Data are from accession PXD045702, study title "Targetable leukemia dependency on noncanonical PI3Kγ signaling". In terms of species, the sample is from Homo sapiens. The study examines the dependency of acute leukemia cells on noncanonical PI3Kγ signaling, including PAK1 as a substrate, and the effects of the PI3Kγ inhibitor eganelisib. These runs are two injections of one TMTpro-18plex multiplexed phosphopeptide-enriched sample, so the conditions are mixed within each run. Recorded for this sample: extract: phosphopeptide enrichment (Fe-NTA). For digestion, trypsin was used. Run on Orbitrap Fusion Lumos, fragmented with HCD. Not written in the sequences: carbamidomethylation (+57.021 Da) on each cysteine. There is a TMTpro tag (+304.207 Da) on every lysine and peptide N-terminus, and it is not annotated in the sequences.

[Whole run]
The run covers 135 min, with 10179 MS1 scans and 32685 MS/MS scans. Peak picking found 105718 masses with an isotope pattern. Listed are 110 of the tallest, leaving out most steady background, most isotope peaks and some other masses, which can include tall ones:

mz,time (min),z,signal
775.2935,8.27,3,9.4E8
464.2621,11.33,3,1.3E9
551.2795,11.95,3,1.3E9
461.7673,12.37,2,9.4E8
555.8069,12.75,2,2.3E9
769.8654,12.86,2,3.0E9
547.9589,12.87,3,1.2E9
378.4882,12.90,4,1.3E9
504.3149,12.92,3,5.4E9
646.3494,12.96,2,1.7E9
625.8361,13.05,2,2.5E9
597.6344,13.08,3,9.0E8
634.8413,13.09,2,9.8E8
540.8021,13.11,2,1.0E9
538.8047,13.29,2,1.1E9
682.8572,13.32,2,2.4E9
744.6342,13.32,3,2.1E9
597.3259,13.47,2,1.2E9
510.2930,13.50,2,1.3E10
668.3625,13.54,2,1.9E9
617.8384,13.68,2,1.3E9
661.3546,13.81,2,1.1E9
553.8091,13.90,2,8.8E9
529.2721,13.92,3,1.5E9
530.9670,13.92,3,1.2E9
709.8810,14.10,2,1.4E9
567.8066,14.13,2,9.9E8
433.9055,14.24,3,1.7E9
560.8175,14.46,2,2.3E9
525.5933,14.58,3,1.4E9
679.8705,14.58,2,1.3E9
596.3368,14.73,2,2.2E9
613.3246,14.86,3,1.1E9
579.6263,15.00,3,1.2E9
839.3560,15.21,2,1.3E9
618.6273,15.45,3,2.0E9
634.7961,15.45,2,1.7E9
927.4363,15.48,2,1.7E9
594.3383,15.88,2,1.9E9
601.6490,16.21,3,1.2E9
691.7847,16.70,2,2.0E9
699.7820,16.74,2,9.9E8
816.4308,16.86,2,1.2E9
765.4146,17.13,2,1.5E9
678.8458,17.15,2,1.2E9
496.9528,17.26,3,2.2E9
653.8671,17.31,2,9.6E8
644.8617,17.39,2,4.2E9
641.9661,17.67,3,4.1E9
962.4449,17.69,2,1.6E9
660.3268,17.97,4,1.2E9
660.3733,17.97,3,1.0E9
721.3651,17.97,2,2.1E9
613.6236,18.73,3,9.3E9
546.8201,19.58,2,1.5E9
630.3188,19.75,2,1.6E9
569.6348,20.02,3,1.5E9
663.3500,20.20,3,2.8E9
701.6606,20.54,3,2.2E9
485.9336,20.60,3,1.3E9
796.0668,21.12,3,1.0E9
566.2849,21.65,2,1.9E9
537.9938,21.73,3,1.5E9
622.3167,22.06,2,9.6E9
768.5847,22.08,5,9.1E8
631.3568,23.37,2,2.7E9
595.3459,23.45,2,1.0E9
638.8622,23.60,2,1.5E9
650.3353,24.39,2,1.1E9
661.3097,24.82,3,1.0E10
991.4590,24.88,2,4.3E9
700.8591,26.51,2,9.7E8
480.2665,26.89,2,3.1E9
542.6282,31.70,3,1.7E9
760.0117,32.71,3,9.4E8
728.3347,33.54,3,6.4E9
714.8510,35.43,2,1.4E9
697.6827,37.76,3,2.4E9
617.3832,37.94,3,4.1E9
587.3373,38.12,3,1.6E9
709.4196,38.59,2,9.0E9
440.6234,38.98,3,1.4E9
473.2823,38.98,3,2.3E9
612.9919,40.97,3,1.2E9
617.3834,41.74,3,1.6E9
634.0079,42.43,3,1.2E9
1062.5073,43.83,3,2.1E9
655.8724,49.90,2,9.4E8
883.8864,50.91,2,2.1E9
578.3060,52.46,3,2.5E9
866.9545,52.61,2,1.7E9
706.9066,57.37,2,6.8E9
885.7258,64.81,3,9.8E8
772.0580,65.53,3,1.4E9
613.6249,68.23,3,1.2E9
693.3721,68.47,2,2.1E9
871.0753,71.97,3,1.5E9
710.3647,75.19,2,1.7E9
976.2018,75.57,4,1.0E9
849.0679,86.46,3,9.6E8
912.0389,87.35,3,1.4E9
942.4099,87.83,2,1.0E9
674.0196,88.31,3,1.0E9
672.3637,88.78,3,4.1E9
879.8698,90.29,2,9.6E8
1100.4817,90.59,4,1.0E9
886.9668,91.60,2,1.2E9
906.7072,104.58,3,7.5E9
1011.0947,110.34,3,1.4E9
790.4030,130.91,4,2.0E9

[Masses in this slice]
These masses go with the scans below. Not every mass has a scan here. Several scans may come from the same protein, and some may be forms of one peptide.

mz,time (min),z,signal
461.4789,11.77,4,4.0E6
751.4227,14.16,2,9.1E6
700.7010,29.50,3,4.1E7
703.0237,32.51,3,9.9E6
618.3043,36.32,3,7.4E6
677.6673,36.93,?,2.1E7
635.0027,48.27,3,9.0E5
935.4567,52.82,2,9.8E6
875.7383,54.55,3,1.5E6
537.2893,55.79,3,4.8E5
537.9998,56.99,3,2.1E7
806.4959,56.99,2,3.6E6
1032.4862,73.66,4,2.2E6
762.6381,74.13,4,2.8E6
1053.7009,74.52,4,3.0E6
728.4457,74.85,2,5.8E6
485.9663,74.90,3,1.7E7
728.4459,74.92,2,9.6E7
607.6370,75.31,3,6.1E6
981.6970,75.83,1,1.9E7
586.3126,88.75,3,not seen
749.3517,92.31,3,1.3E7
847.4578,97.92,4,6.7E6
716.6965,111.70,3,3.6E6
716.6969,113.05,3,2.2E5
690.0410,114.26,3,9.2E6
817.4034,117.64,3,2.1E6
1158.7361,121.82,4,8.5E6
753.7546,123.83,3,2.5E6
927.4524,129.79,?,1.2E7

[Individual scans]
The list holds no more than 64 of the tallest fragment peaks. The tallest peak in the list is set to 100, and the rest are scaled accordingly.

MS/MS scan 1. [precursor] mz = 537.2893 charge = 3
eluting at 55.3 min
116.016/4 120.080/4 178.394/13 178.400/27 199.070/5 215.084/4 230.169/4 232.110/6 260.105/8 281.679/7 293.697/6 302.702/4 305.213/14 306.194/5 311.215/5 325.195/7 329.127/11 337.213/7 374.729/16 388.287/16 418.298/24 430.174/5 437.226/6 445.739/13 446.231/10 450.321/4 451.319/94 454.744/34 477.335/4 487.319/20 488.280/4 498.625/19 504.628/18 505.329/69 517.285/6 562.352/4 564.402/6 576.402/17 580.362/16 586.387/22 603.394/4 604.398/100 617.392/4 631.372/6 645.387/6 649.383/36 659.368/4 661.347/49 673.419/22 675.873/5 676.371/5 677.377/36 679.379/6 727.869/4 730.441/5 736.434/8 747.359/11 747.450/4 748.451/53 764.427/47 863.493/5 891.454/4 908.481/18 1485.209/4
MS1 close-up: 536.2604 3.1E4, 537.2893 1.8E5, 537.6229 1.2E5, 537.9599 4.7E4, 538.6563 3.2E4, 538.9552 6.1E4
Fragment assignments:
  232.110 internal VC-CO
  260.105 internal VC
  281.679 y2-H2O++
  305.213 tag ion
  325.195 y3-H3PO4++
  374.729 y4-H3PO4++
  418.298 b1
  451.319 y1
  454.744 y5-H3PO4++
  477.335 a2
  487.319 b2-H2O
  504.628 p-H3PO4+++
  505.329 b2
  562.352 y2-H2O
  576.402 a3
  580.362 y2
  586.387 b3-H2O
  604.398 b3
  649.383 y3-H3PO4
  736.434 a4
  747.359 y3
  748.451 y4-H3PO4
  764.427 b4
  863.493 b5
  908.481 y5-H3PO4
Peptide call: LSVCVS[Phospho]EK (confidence 99%)

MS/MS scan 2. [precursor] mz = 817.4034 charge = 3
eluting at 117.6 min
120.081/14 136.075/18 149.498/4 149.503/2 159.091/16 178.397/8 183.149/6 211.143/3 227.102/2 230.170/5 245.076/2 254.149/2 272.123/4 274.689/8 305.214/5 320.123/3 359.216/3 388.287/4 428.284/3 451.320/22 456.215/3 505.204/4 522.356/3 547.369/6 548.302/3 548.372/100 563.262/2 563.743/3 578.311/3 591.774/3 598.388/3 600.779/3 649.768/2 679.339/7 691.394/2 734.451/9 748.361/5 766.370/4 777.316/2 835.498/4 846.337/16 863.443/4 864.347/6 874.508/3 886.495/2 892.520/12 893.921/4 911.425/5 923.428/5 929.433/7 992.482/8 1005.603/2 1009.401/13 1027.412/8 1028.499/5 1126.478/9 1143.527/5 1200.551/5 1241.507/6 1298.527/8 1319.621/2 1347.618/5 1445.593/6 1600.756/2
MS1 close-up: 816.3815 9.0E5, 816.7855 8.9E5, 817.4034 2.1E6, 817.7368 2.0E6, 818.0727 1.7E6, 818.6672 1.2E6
Fragment assignments:
  120.081 F immonium
  136.075 Y immonium
  159.091 W immonium
  272.123 internal VDG
  274.689 y2++
  305.214 tag ion
  320.123 internal DGF
  359.216 y3-NH3++
  451.320 y1
  548.302 b3-H3PO4
  548.372 y2
  679.339 b4-H3PO4
  734.451 y3
  766.370 b5-H3PO4
  777.316 b4
  835.498 y4
  846.337 b5-H2O
  864.347 b5
  874.508 y5-H2O
  892.520 y5
  929.433 b6-H3PO4
  1005.603 y6
  1009.401 b6-H2O
  1027.412 b6
  1028.499 b7-H3PO4
  1126.478 b7
  1143.527 b8-H3PO4
  1200.551 b9-H3PO4
  1241.507 b8
  1298.527 b9
  1347.618 b10-H3PO4
  1445.593 b10
Peptide call: SS[Phospho]SMSYVDGFIGTWPK (confidence 35%); else SSS[Phospho]MSYVDGFIGTWPK (confidence 35%); else S[Phospho]SSMSYVDGFIGTWPK (confidence 30%)
Too few site-determining ions to place the modification firmly.

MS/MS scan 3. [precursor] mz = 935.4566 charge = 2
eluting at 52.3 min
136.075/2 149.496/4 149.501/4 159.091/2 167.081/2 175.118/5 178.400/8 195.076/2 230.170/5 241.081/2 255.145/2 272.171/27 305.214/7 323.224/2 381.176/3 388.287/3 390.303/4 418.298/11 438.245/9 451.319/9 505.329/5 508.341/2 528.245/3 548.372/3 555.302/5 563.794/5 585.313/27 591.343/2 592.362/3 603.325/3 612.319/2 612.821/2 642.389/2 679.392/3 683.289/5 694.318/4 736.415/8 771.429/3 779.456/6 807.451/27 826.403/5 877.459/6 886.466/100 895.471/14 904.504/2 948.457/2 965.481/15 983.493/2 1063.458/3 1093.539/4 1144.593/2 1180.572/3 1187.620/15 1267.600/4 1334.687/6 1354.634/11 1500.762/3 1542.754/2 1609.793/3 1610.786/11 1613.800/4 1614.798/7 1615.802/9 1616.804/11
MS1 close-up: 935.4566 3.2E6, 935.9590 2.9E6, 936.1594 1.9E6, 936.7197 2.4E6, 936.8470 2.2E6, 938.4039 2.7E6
Fragment assignments:
  175.118 y1
  255.145 y2-NH3
  272.171 y2
  305.214 tag ion
  381.176 internal PPAD
  390.303 a1
  418.298 b1
  438.245 y4-H3PO4
  505.329 b2
  528.245 internal PPADF
  585.313 y5-H3PO4
  592.362 b3
  679.392 b4
  683.289 y5
  736.415 b5
  779.456 a6
  807.451 b6
  886.466 p-H3PO4++
  904.504 b7
  965.481 y9-H3PO4
  1063.458 y9
  1093.539 y11-H3PO4
  1180.572 y12-H3PO4
  1187.620 b10
  1267.600 y13-H3PO4
  1334.687 b11
  1354.634 y14-H3PO4
  1500.762 b13-H3PO4
Peptide call: LSSSGAPPADFPS[Phospho]PR (confidence 99%)

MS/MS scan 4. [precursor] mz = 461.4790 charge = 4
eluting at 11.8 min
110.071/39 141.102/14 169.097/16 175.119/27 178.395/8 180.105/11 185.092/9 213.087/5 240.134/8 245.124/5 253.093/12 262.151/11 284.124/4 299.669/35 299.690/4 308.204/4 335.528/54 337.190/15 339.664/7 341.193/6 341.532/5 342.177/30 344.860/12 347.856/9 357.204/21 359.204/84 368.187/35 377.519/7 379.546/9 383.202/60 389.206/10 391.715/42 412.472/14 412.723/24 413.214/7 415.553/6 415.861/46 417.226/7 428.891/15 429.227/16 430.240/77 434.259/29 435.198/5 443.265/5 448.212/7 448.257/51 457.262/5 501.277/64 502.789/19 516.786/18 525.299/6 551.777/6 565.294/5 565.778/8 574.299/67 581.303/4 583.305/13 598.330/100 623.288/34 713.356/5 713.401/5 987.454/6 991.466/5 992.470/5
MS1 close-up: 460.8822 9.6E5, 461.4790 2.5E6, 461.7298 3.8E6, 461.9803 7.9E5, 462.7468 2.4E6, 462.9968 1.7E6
Fragment assignments:
  110.071 H immonium
  141.102 internal PA-CO
  169.097 internal PA
  175.119 y1
  180.105 y3++
  185.092 internal PS
  213.087 internal DP
  240.134 internal PAA
  245.124 y2-NH3
  253.093 internal HD
  262.151 y2
  284.124 internal DPA
  299.669 y6++
  299.690 b2++
  341.193 y3-H2O
  342.177 y3-NH3
  357.204 b3++
  359.204 y3
  377.519 b6+++
  391.715 b4-H3PO4++
  413.214 y4-NH3
  415.861 b7+++
  430.240 y4
  448.212 b8+++
  448.257 b5-H3PO4++
  501.277 y5
  516.786 b6-H3PO4++
  565.778 b6++
  574.299 b7-H3PO4++
  581.303 y6-NH3
  598.330 y6
  623.288 b7++
  713.356 y7
  713.401 b3
Peptide call: RHDS[Phospho]LHDPAAPSR (confidence 99%)

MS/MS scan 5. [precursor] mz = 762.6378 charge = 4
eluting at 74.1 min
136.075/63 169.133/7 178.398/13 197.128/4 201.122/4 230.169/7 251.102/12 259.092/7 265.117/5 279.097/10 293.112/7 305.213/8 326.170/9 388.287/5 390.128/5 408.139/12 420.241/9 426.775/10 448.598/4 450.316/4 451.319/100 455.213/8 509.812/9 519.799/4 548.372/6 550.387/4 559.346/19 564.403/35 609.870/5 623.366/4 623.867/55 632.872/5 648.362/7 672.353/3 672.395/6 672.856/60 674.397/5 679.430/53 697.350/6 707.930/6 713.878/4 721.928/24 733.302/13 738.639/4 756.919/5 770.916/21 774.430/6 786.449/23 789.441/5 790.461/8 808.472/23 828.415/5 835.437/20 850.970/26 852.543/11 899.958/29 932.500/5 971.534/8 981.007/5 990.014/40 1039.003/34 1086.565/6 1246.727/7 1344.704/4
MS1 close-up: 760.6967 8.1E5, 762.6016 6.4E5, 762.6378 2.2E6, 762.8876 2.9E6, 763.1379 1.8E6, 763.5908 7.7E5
Fragment assignments:
  136.075 Y immonium
  169.133 internal PV-CO
  197.128 internal PV
  251.102 internal YD-CO
  259.092 internal EE
  265.117 internal EY-CO
  279.097 internal YD
  293.112 internal EY
  305.213 tag ion
  326.170 internal VEP
  390.128 internal EYD-H2O
  408.139 internal EYD
  420.241 b1
  426.775 b2++
  451.319 y1
  455.213 internal EPVE
  509.812 b4-H3PO4++
  559.346 b5-H3PO4++
  564.403 y2
  623.867 b6-H3PO4++
  672.395 b7-H3PO4++
  672.856 b6++
  679.430 y3
  721.928 b8-H3PO4++
  733.302 internal PVEEYD
  770.916 b8++
  786.449 b9-H3PO4++
  790.461 y4-H2O
  808.472 y4
  835.437 b9++
  850.970 b10-H3PO4++
  852.543 b2
  899.958 b10++
  932.500 b11-H3PO4++
  971.534 y5
  990.014 b12-H3PO4++
  1039.003 b12++
  1086.565 y6
  1246.727 b6-H3PO4
  1344.704 b6
Peptide call: DKPS[Phospho]VEPVEEYDYEDLK (confidence 99%)

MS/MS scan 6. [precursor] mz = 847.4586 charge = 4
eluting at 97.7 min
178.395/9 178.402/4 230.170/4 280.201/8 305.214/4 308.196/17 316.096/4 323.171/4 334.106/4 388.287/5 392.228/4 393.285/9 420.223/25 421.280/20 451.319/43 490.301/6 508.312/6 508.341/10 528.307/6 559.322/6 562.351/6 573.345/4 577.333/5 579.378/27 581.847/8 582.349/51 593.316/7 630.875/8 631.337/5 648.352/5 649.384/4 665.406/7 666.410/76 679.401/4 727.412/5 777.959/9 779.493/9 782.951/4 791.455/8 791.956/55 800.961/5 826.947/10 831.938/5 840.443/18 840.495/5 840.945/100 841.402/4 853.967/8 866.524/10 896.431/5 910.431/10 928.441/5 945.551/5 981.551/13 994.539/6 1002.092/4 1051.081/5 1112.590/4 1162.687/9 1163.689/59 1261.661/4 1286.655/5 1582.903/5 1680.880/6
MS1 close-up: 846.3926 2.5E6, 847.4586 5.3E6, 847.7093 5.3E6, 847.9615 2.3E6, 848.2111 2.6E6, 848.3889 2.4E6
Fragment assignments:
  305.214 tag ion
  308.196 internal PPL
  316.096 internal SMD-H2O
  323.171 internal PPQ
  334.106 internal SMD
  420.223 internal PPPQ
  421.280 internal PPLI
  451.319 y1
  508.312 internal PPLIS
  562.351 y2-NH3
  579.378 y2
  582.349 b5-H3PO4++
  630.875 b6-H3PO4++
  631.337 b5++
  648.352 b3
  649.384 y3-NH3
  666.410 y3
  679.401 b7-H3PO4++
  779.493 y4
  791.956 b9-H3PO4++
  831.938 b9-H2O++
  840.945 b9++
  853.967 y13++
  866.524 y5
  945.551 b12-H3PO4++
  981.551 y6
  994.539 b12++
  1002.092 b13-H3PO4++
  1051.081 b13++
  1112.590 y7
  1163.689 b5-H3PO4
  1261.661 b5
  1286.655 y9
  1582.903 b9-H3PO4
  1680.880 b9
Peptide call: EVDKT[Phospho]PPPQPPLISSMDSISQK (confidence 99%)

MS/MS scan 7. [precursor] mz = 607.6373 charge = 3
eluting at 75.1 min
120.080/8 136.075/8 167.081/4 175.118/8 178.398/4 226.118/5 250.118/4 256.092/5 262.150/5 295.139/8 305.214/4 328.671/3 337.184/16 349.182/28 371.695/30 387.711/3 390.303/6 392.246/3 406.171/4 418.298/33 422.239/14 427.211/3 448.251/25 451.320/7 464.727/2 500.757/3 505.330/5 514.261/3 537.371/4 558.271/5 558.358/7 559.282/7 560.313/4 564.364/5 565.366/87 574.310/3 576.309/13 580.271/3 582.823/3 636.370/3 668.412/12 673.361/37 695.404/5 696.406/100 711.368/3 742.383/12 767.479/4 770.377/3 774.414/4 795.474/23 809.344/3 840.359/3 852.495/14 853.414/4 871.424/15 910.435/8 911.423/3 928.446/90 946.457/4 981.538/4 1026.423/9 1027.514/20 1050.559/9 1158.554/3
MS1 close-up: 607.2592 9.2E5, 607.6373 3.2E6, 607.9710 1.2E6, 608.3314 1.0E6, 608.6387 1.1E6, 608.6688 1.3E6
Fragment assignments:
  120.080 F immonium
  175.118 y1
  226.118 internal PQ
  262.150 y2
  305.214 tag ion
  328.671 y6-NH3++
  337.184 y6++
  349.182 y3
  371.695 y7-H3PO4++
  390.303 a1
  418.298 b1
  448.251 y4
  464.727 y9-H3PO4++
  514.261 y10-H3PO4++
  537.371 a2
  559.282 y5-NH3
  565.366 b2
  576.309 y5
  668.412 a3
  673.361 y6
  696.406 b3
  742.383 y7-H3PO4
  767.479 a4
  795.474 b4
  840.359 y7
  852.495 b5
  871.424 y8-H3PO4
  928.446 y9-H3PO4
  981.538 b6
  1026.423 y9
  1027.514 y10-H3PO4
  1050.559 b7-H3PO4
  1158.554 y11-H3PO4
Peptide call: IFMVGES[Phospho]PQVSSR (confidence 99%)

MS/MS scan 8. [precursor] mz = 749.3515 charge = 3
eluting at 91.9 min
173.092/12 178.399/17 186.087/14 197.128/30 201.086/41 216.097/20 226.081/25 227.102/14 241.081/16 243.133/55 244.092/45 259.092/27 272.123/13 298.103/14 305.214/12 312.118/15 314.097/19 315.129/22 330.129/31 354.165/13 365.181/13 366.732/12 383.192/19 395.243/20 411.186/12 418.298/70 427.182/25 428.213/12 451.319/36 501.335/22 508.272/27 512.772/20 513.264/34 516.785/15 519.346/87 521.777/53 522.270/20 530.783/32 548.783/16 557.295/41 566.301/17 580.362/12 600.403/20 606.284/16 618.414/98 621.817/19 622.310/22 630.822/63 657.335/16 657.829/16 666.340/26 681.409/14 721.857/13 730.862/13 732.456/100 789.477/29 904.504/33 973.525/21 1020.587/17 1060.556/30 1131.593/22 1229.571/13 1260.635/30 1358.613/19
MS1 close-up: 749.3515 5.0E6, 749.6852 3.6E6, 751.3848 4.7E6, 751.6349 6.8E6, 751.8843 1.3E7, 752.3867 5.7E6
Fragment assignments:
  243.133 y2-H2O
  272.123 internal AEA
  305.214 tag ion
  312.118 internal EAE-H2O
  315.129 internal ANE
  330.129 internal EAE
  418.298 b1
  428.213 y4-H2O
  501.335 b2-H2O
  519.346 b2
  600.403 b3-H2O
  618.414 b3
  732.456 b4
  789.477 b5
  904.504 b6
  973.525 b7-H3PO4
  1060.556 b8-H3PO4
  1131.593 b9-H3PO4
  1229.571 b9
  1260.635 b10-H3PO4
  1358.613 b10
Peptide call: ITVNGDS[Phospho]SAEAEELANEI (confidence 80%); else ITVNGDSS[Phospho]AEAEELANEI (confidence 15%)
Too few site-determining ions to place the modification firmly.

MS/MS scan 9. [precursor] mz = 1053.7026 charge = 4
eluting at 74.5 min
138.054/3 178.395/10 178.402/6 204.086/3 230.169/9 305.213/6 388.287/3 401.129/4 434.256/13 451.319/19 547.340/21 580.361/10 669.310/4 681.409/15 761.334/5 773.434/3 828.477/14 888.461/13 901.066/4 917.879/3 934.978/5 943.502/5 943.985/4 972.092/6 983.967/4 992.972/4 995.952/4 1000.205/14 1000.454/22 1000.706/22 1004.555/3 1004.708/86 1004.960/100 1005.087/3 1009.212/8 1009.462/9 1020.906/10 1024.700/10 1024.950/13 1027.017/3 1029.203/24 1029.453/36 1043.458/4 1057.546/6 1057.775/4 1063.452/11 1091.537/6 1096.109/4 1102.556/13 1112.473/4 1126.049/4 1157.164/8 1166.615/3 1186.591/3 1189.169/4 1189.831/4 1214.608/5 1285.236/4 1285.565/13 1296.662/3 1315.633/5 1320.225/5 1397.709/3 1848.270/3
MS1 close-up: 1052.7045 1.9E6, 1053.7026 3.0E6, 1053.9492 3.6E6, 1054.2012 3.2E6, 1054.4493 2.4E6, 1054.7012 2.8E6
Fragment assignments: no ion series assigned
Peptide call: unknown

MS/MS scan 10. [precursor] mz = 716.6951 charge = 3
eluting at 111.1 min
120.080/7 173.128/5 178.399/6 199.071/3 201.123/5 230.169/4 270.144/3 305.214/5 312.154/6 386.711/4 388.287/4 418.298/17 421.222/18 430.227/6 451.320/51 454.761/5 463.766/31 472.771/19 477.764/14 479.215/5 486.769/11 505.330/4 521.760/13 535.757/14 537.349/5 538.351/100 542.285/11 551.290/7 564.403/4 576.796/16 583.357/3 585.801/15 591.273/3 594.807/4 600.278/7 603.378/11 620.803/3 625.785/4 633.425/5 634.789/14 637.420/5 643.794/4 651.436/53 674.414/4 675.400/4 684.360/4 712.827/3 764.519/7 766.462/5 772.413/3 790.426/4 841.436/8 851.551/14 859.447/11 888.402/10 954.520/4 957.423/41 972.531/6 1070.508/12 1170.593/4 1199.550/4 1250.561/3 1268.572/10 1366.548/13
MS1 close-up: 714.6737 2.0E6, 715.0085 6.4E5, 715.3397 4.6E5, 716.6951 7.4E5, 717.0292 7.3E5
Fragment assignments:
  173.128 internal SL-CO
  201.123 internal SL
  305.214 tag ion
  418.298 b1
  451.320 y1
  505.330 b2
  538.351 y2
  633.425 y3-H2O
  651.436 y3
  675.400 b4-H3PO4
  764.519 y4
  790.426 b5-H3PO4
  851.551 y5
  888.402 b5
  957.423 b6-H3PO4
  1070.508 b7-H3PO4
  1199.550 b8-H3PO4
  1366.548 b9-H2O
Peptide call: LSS[Phospho]TDS[Phospho]LESLLSK (confidence 75%); else LSST[Phospho]DS[Phospho]LESLLSK (confidence 20%)
Too few site-determining ions to place the modification firmly.

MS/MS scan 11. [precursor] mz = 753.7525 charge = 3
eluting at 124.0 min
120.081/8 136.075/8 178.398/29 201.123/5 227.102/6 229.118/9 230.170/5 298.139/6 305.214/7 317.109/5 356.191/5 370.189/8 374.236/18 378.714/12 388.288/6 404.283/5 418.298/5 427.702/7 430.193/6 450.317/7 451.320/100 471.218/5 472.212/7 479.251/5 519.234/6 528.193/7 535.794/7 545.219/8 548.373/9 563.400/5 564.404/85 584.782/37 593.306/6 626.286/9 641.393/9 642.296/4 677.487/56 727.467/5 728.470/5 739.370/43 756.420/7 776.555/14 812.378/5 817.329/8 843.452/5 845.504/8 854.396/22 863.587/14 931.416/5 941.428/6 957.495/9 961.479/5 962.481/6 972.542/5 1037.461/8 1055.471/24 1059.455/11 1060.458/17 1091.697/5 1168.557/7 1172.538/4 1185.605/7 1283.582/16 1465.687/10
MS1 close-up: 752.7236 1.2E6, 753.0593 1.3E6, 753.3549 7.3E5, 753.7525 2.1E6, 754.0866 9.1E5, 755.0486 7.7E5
Fragment assignments:
  201.123 internal LS
  229.118 internal ID
  305.214 tag ion
  317.109 internal DSN
  430.193 internal IDSN
  451.320 y1
  472.212 b1
  564.404 y2
  626.286 b3
  641.393 b4-H3PO4
  677.487 y3
  739.370 b4
  756.420 b5-H3PO4
  776.555 y4
  843.452 b6-H3PO4
  854.396 b5
  863.587 y5
  941.428 b6
  957.495 b7-H3PO4
  1037.461 b7-H2O
  1055.471 b7
  1091.697 y7
  1168.557 b8
  1185.605 b9-H3PO4
  1283.582 b9
  1465.687 b11-H2O
Peptide call: S[Phospho]PGIDSNIDLSVLIK (confidence 99%)

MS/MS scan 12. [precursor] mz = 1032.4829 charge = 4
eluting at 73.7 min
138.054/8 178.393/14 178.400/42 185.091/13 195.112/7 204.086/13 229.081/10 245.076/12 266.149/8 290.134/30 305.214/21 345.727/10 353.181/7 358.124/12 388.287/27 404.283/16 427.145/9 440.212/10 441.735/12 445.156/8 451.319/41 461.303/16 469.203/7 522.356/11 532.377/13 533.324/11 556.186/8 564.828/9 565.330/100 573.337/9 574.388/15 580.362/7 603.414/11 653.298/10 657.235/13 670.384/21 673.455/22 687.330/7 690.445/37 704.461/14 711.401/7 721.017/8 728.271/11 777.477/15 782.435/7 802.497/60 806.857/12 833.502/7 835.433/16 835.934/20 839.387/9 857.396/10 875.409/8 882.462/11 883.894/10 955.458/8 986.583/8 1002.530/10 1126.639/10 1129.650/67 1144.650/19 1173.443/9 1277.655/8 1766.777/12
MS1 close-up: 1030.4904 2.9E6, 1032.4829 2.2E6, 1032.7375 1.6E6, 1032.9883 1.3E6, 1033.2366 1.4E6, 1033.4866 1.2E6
Fragment assignments:
  185.091 internal PS
  195.112 internal PP
  305.214 tag ion
  345.727 y4++
  353.181 internal PPSA
  404.283 b1
  440.212 internal PPSAS
  451.319 y1
  461.303 b2
  522.356 y2
  565.330 y9++
  574.388 b3
  673.455 b4
  690.445 y4
  777.477 y5
  802.497 b5
  986.583 b7
  1002.530 y19++
  1126.639 b9-H2O
  1129.650 y9
  1144.650 b9
Peptide call: VGIVEPSSATS[Phospho]GDS[Phospho]DDAAPSGSGTLSSTPPSASPAAK (confidence 25%); else VGIVEPSSAT[Phospho]S[Phospho]GDSDDAAPSGSGTLSSTPPSASPAAK (confidence 5%)
Too few site-determining ions to place the modification firmly.

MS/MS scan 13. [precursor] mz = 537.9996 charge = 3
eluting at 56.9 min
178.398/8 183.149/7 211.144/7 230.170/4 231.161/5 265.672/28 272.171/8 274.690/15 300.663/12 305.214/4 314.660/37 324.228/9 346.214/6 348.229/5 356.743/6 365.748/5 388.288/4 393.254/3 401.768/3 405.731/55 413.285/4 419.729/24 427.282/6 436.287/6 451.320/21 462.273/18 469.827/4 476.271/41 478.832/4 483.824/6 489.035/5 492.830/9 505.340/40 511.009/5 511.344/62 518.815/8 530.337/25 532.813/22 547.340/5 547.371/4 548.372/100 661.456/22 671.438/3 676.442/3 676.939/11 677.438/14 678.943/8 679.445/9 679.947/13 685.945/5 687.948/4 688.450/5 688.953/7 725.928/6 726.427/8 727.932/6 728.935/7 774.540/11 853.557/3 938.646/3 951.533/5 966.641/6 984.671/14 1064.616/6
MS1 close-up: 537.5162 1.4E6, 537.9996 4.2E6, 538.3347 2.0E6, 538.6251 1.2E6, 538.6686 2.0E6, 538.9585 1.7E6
Fragment assignments:
  183.149 internal PI-CO
  211.144 internal PI
  231.161 b1++
  265.672 b2-H3PO4++
  274.690 y2++
  305.214 tag ion
  314.660 b2++
  324.228 internal PIL
  419.729 b4++
  427.282 b5-H3PO4++
  451.320 y1
  476.271 b5++
  483.824 b6-H3PO4++
  505.340 p-H3PO4+++
  530.337 b2-H3PO4
  532.813 b6++
  548.372 y2
  661.456 y3
  774.540 y4
  853.557 b5-H3PO4
  951.533 b5
  966.641 b6-H3PO4
  984.671 y6
  1064.616 b6
Peptide call: RS[Phospho]PILLPK (confidence 99%)

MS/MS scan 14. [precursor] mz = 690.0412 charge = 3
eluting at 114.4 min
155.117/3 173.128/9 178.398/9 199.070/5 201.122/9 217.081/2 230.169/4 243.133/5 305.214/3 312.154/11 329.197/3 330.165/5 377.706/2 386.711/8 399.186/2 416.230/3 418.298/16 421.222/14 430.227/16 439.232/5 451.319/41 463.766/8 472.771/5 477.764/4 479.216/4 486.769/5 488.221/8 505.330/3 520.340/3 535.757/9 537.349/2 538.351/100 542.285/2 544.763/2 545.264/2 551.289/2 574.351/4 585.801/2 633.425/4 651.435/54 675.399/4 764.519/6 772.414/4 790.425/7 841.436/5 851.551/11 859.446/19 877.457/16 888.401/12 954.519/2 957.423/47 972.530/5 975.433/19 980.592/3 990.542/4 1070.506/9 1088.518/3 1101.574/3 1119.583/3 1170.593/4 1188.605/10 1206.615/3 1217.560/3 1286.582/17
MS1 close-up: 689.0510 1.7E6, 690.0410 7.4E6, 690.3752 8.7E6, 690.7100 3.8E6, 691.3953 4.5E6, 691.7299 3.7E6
Fragment assignments:
  173.128 internal SL-CO
  199.070 internal TD-H2O
  201.122 internal SL
  217.081 internal TD
  243.133 internal LE
  305.214 tag ion
  312.154 internal SLE-H2O
  330.165 internal SLE
  418.298 b1
  451.319 y1
  505.330 b2
  520.340 y2-H2O
  538.351 y2
  574.351 b3-H3PO4
  633.425 y3-H2O
  651.435 y3
  675.399 b4-H3PO4
  764.519 y4
  790.425 b5-H3PO4
  851.551 y5
  877.457 b6-H3PO4
  888.401 b5
  957.423 b6-H2O
  975.433 b6
  980.592 y6
  990.542 b7-H3PO4
  1070.506 b7-H2O
  1088.518 b7
  1119.583 b8-H3PO4
  1206.615 b9-H3PO4
  1217.560 b8
  1286.582 b9-H2O
Peptide call: LSS[Phospho]TDSLESLLSK (confidence 80%); else LSST[Phospho]DSLESLLSK (confidence 15%)
Too few site-determining ions to place the modification firmly.

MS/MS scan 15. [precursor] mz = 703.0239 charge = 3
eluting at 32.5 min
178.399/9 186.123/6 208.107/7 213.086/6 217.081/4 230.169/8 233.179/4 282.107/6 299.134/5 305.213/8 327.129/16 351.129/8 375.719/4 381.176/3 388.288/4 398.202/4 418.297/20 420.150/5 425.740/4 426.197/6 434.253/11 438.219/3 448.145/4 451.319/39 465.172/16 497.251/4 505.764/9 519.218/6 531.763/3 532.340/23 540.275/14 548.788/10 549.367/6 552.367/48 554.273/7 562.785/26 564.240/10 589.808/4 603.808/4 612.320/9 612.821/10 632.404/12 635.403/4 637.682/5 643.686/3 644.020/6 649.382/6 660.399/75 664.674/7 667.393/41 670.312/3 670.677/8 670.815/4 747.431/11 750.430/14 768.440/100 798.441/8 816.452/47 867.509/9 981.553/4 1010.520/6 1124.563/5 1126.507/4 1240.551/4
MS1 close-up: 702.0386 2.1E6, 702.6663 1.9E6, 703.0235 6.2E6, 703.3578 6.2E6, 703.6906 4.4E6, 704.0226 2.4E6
Fragment assignments:
  213.086 internal PD
  217.081 internal TD
  305.213 tag ion
  327.129 internal PDN
  375.719 y4-H2O++
  418.297 b1
  426.197 internal PDNV
  451.319 y1
  532.340 b2
  540.275 y7-NH3++
  548.788 y7++
  552.367 y2
  632.404 a3
  649.382 y3-H2O
  660.399 b3
  667.393 y3
  747.431 b4
  750.430 y4-H2O
  768.440 y4
  816.452 b5-H3PO4
  867.509 y5
  981.553 y6
  1126.507 b7
  1240.551 b8
Peptide call: LNQSS[Phospho]PDNVTDTK (confidence 98%)

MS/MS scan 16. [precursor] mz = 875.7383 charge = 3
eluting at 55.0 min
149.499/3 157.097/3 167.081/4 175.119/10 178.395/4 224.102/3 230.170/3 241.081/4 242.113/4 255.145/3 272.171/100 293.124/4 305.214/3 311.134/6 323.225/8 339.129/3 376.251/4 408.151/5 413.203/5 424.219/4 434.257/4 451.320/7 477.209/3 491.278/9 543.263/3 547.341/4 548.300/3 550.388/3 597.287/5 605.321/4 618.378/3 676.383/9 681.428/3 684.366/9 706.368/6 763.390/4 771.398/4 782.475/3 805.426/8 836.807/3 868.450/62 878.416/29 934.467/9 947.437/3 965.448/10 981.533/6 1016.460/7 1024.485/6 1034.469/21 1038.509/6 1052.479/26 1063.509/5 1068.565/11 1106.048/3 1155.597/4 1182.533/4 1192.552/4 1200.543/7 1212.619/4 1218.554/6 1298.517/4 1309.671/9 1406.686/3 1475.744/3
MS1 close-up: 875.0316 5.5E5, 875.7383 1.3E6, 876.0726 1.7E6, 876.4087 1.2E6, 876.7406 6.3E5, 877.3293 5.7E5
Fragment assignments:
  175.119 y1
  224.102 internal PGS-H2O
  242.113 internal PGS
  255.145 y2-NH3
  272.171 y2
  305.214 tag ion
  376.251 b1
  413.203 internal PLSD
  491.278 b2
  548.300 b3
  597.287 internal PSPLSD
  605.321 b4
  684.366 y6
  706.368 b5
  763.390 b6
  771.398 y7
  868.450 y8
  878.416 b7
  947.437 b8-H2O
  965.448 b8
  981.533 y9
  1024.485 a9
  1034.469 b9-H2O
  1052.479 b9
  1068.565 y10
  1155.597 y11
  1212.619 y12
  1218.554 b11-H3PO4
  1298.517 b11-H2O
  1309.671 y13
  1475.744 y15-H3PO4
Peptide call: ADGGTGDSSPS[Phospho]PGSSLPSPLSDPR (confidence 95%)

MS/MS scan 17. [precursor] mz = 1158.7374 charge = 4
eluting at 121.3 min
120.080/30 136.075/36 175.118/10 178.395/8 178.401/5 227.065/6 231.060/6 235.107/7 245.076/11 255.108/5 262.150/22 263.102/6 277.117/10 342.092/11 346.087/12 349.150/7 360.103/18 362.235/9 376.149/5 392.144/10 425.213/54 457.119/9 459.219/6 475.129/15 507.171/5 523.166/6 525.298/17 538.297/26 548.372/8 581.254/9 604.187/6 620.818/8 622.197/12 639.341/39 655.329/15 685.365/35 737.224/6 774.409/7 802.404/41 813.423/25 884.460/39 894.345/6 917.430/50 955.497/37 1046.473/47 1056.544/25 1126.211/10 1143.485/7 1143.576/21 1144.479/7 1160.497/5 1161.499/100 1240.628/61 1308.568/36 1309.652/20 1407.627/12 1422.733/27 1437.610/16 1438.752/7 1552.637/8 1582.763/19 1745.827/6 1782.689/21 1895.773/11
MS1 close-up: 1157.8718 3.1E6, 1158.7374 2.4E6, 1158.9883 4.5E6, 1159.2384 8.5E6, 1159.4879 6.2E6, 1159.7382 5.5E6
Fragment assignments:
  120.080 F immonium
  136.075 Y immonium
  175.118 y1
  227.065 internal DE-H2O
  231.060 internal DD
  235.107 internal DF-CO
  245.076 internal DE
  262.150 y2
  263.102 internal DF
  277.117 internal FE
  342.092 internal DED-H2O
  346.087 internal DDD
  349.150 internal YGQ
  360.103 internal DED
  362.235 b1
  392.144 internal EDF
  425.213 y3
  475.129 internal EDDD
  507.171 internal DEDF
  523.166 internal YDED
  525.298 b2
  538.297 y4
  620.818 y11++
  639.341 b3
  655.329 y12-H3PO4++
  685.365 y5
  774.409 a4
  802.404 b4
  813.423 y6
  884.460 y7
  917.430 b5
  955.497 y8
  1046.473 b6
  1056.544 y9
  1143.485 b7-H2O
  1143.576 y10
  1144.479 b7-NH3
  1161.499 b7
  1240.628 y11
  1308.568 b8
  1309.652 y12-H3PO4
  1407.627 y12
  1422.733 y13-H3PO4
  1437.610 b9
  1552.637 b10
  1582.763 y14-H3PO4
  1745.827 y15-H3PO4
  1782.689 b12
  1895.773 b13
Peptide call: GYNYDEDFEDDDLYGQSVEDDYCIS[Phospho]PSTAAQFIYSR (confidence 99%)

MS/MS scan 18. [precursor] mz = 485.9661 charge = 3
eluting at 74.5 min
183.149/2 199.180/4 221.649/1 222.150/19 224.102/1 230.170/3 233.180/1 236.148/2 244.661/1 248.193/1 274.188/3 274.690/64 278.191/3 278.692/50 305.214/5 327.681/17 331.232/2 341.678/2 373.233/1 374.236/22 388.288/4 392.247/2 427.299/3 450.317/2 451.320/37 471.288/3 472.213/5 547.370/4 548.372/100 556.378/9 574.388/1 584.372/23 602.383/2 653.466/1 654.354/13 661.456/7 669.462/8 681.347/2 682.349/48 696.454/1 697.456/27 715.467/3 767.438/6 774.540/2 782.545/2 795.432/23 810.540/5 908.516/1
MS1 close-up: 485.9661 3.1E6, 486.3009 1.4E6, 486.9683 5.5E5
Relative to scan 13, this peptide measures about 156.10 Da lighter. Recurring here: that scan's y1, y2, y2++, y3 and y4. Moved by the same mass: that scan's b5 to 795.432 (b4 here), b6 to 908.516 (b5 here).
Fragment assignments:
  274.690 y2++
  305.214 tag ion
  331.232 y3++
  451.320 y1
  471.288 b2-H3PO4
  472.213 b1
  548.372 y2
  584.372 b3-H3PO4
  654.354 a3
  661.456 y3
  682.349 b3
  697.456 b4-H3PO4
  767.438 a4
  774.540 y4
  795.432 b4
  810.540 b5-H3PO4
  908.516 b5
Peptide call: S[Phospho]PILLPK (confidence 99%)

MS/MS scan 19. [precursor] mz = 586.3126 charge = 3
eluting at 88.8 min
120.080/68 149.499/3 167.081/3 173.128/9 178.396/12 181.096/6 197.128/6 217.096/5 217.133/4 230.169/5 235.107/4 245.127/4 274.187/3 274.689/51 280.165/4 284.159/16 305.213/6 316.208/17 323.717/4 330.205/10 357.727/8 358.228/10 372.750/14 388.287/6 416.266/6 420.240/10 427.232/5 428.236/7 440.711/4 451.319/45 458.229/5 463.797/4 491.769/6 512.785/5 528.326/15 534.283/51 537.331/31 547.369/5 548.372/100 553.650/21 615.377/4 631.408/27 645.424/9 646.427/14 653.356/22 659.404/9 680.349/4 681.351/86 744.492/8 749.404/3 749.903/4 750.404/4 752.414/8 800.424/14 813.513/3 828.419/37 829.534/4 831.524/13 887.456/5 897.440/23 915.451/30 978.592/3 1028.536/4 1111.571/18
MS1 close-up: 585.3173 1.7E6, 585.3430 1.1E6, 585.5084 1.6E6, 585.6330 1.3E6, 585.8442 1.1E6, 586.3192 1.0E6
Fragment assignments:
  120.080 F immonium
  217.096 internal FS-H2O
  235.107 internal FS
  274.689 y2++
  305.213 tag ion
  316.208 y3-H3PO4++
  372.750 y4-H3PO4++
  416.266 y5-H3PO4++
  420.240 b1
  451.319 y1
  534.283 b2
  548.372 y2
  553.650 p-H3PO4+++
  631.408 y3-H3PO4
  653.356 a3
  681.351 b3
  744.492 y4-H3PO4
  800.424 a4
  828.419 b4
  831.524 y5-H3PO4
  887.456 a5
  897.440 b5-H2O
  915.451 b5
  978.592 y6-H3PO4
  1028.536 b6
  1111.571 b7-H3PO4
Peptide call: DNFFSLT[Phospho]PK (confidence 99%)

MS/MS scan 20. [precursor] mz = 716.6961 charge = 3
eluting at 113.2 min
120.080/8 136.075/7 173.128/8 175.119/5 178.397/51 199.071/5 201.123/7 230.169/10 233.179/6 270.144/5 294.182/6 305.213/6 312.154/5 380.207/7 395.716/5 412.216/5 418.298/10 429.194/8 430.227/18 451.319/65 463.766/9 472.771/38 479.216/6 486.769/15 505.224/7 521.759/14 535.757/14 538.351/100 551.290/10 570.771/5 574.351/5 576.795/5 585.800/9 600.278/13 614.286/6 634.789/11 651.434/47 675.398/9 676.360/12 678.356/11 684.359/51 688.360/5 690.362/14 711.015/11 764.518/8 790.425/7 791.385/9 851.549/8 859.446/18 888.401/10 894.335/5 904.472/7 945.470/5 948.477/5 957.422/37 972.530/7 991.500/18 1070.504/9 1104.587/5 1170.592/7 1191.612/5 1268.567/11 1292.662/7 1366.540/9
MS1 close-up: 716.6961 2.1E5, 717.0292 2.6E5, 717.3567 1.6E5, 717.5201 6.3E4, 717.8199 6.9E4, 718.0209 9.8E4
Fragment assignments:
  305.213 tag ion
  418.298 b1
  451.319 y1
  538.351 y2
  574.351 b3-H3PO4
  651.434 y3
  675.398 b4-H3PO4
  688.360 y9++
  711.015 p-NH3+++
  764.518 y4
  790.425 b5-H3PO4
  851.549 y5
  888.401 b5
  957.422 b6-H3PO4
  1070.504 b7-H3PO4
  1366.540 b9-H2O
Peptide call: LSS[Phospho]TDS[Phospho]LESLLSK (confidence 50%); else LS[Phospho]STDS[Phospho]LESLLSK (confidence 35%); else LSST[Phospho]DS[Phospho]LESLLSK (confidence 10%)
Too few site-determining ions to place the modification firmly.

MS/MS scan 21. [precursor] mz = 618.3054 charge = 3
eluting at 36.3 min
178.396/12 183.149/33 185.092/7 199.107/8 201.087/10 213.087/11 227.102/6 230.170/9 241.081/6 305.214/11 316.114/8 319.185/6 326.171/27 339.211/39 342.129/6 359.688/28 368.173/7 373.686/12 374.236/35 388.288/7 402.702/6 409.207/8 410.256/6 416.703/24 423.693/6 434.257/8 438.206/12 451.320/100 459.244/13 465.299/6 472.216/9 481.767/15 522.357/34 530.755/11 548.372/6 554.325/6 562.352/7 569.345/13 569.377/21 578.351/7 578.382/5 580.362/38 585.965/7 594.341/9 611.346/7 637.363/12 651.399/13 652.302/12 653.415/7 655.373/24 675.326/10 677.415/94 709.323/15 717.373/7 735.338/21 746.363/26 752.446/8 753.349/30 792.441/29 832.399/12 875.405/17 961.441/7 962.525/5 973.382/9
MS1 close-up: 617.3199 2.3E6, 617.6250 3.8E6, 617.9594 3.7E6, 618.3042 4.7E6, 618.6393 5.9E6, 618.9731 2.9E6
Fragment assignments:
  305.214 tag ion
  326.171 internal PID
  339.211 y3++
  342.129 internal DPE
  451.320 y1
  472.216 b1
  562.352 y2-H2O
  580.362 y2
  652.302 b3-H2O
  677.415 y3
  753.349 b4-H3PO4
  792.441 y4
Peptide call: S[Phospho]PTT[Phospho]PIDPEK (confidence 50%); else S[Phospho]PT[Phospho]TPIDPEK (confidence 45%)
Too few site-determining ions to place the modification firmly.

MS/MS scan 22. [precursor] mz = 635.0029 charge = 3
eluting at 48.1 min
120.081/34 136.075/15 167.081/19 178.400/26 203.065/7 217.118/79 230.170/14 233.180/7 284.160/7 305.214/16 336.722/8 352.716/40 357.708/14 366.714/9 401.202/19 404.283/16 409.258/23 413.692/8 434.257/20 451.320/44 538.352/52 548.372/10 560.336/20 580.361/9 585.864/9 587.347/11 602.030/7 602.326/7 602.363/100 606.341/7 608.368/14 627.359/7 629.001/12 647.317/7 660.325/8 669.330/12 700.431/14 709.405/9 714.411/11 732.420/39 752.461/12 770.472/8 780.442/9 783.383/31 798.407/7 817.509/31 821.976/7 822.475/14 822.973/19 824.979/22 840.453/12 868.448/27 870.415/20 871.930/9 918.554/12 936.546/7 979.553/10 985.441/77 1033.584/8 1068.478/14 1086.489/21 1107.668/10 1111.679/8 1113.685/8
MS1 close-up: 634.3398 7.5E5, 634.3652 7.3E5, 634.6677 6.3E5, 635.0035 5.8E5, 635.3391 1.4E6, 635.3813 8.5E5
Fragment assignments:
  120.081 F immonium
  284.160 internal TLS[Dehydrated]
  305.214 tag ion
  352.716 y4++
  409.258 y5++
  434.257 b1
  451.320 y1
  538.352 y2
  629.001 p-H2O+++
  783.383 b4
  817.509 y5
  870.415 b5
  918.554 y6
  985.441 b6
  1033.584 y7
  1068.478 b7-H2O
  1086.489 b7
Peptide call: ESDFSDTLS[Dehydrated]PSK (confidence 85%)

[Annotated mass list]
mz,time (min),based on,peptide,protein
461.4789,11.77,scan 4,RHDS[Phospho]LHDPAAPSR,ANKS1A
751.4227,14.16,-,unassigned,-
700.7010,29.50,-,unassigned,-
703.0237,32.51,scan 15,LNQSS[Phospho]PDNVTDTK,CAMSAP2
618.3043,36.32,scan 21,S[Phospho]PTT[Phospho]PIDPEK (site uncertain),CAMSAP2
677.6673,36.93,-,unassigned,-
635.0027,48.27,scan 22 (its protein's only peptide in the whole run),ESDFSDTLS[Dehydrated]PSK,SLMAP (rests on one peptide)
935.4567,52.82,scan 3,LSSSGAPPADFPS[Phospho]PR,HELB
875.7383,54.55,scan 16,ADGGTGDSSPS[Phospho]PGSSLPSPLSDPR,BICD2
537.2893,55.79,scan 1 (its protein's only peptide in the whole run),LSVCVS[Phospho]EK,DIS3L2 (rests on one peptide)
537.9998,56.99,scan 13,RS[Phospho]PILLPK,BICD2
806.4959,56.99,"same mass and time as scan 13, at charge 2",RS[Phospho]PILLPK,BICD2
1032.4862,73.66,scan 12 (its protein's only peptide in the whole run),VGIVEPSSATS[Phospho]GDS[Phospho]DDAAPSGSGTLSSTPPSASPAAK (only a guess),"PACS2, if the peptide is right (rests on one peptide)"
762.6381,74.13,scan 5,DKPS[Phospho]VEPVEEYDYEDLK,HBS1L (or a close relative)
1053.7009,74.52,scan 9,unassigned,-
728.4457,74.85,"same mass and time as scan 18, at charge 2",S[Phospho]PILLPK,BICD2
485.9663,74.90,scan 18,S[Phospho]PILLPK,BICD2
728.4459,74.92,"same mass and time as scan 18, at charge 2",S[Phospho]PILLPK,BICD2
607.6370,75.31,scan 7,IFMVGES[Phospho]PQVSSR,HELB
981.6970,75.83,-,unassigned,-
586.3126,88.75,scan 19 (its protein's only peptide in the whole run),DNFFSLT[Phospho]PK,SGO2 (rests on one peptide)
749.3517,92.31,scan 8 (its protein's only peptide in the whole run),ITVNGDS[Phospho]SAEAEELANEI (site uncertain),NAA15 (rests on one peptide)
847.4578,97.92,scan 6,EVDKT[Phospho]PPPQPPLISSMDSISQK,ANKS1A
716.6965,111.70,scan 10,LSS[Phospho]TDS[Phospho]LESLLSK (site uncertain),HBS1L
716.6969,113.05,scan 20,LSS[Phospho]TDS[Phospho]LESLLSK (site uncertain),HBS1L
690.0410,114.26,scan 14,LSS[Phospho]TDSLESLLSK (site uncertain),HBS1L
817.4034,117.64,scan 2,SS[Phospho]SMSYVDGFIGTWPK (site uncertain),CAMSAP2
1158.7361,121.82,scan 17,GYNYDEDFEDDDLYGQSVEDDYCIS[Phospho]PSTAAQFIYSR,HBS1L (or a close relative)
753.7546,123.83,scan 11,S[Phospho]PGIDSNIDLSVLIK,HBS1L
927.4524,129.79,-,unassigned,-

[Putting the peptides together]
- Scans 2, 15 and 21: 3 peptides of Calmodulin-regulated spectrin-associated protein 2 (CAMSAP2, Q08AD1). These scans cover residues 414-429, 595-607 and 862-871 of its 1489 residues.
- Scans 3 and 7: 2 peptides of DNA helicase B (HELB, Q8NG08). These scans cover residues 955-969 and 1052-1064 of its 1087 residues.
- Scans 4 and 6: 2 peptides of Ankyrin repeat and SAM domain-containing protein 1A (ANKS1A, Q92625). These scans cover residues 314-335 and 884-896 of its 1134 residues.
- Scans 5, 10, 11, 14, 17 and 20: 4 peptides of Isoform 2 of HBS1-like protein (HBS1L, Q9Y450-2). These scans cover residues 9-44, 46-62, 244-256 and 483-497 of its 632 residues. 2 of the peptides could also come from a close relative.
- Scans 13, 16 and 18: 3 peptides of Protein bicaudal D homolog 2 (BICD2, Q8TD16). These scans cover residues 581-588 and 598-621 of its 824 residues.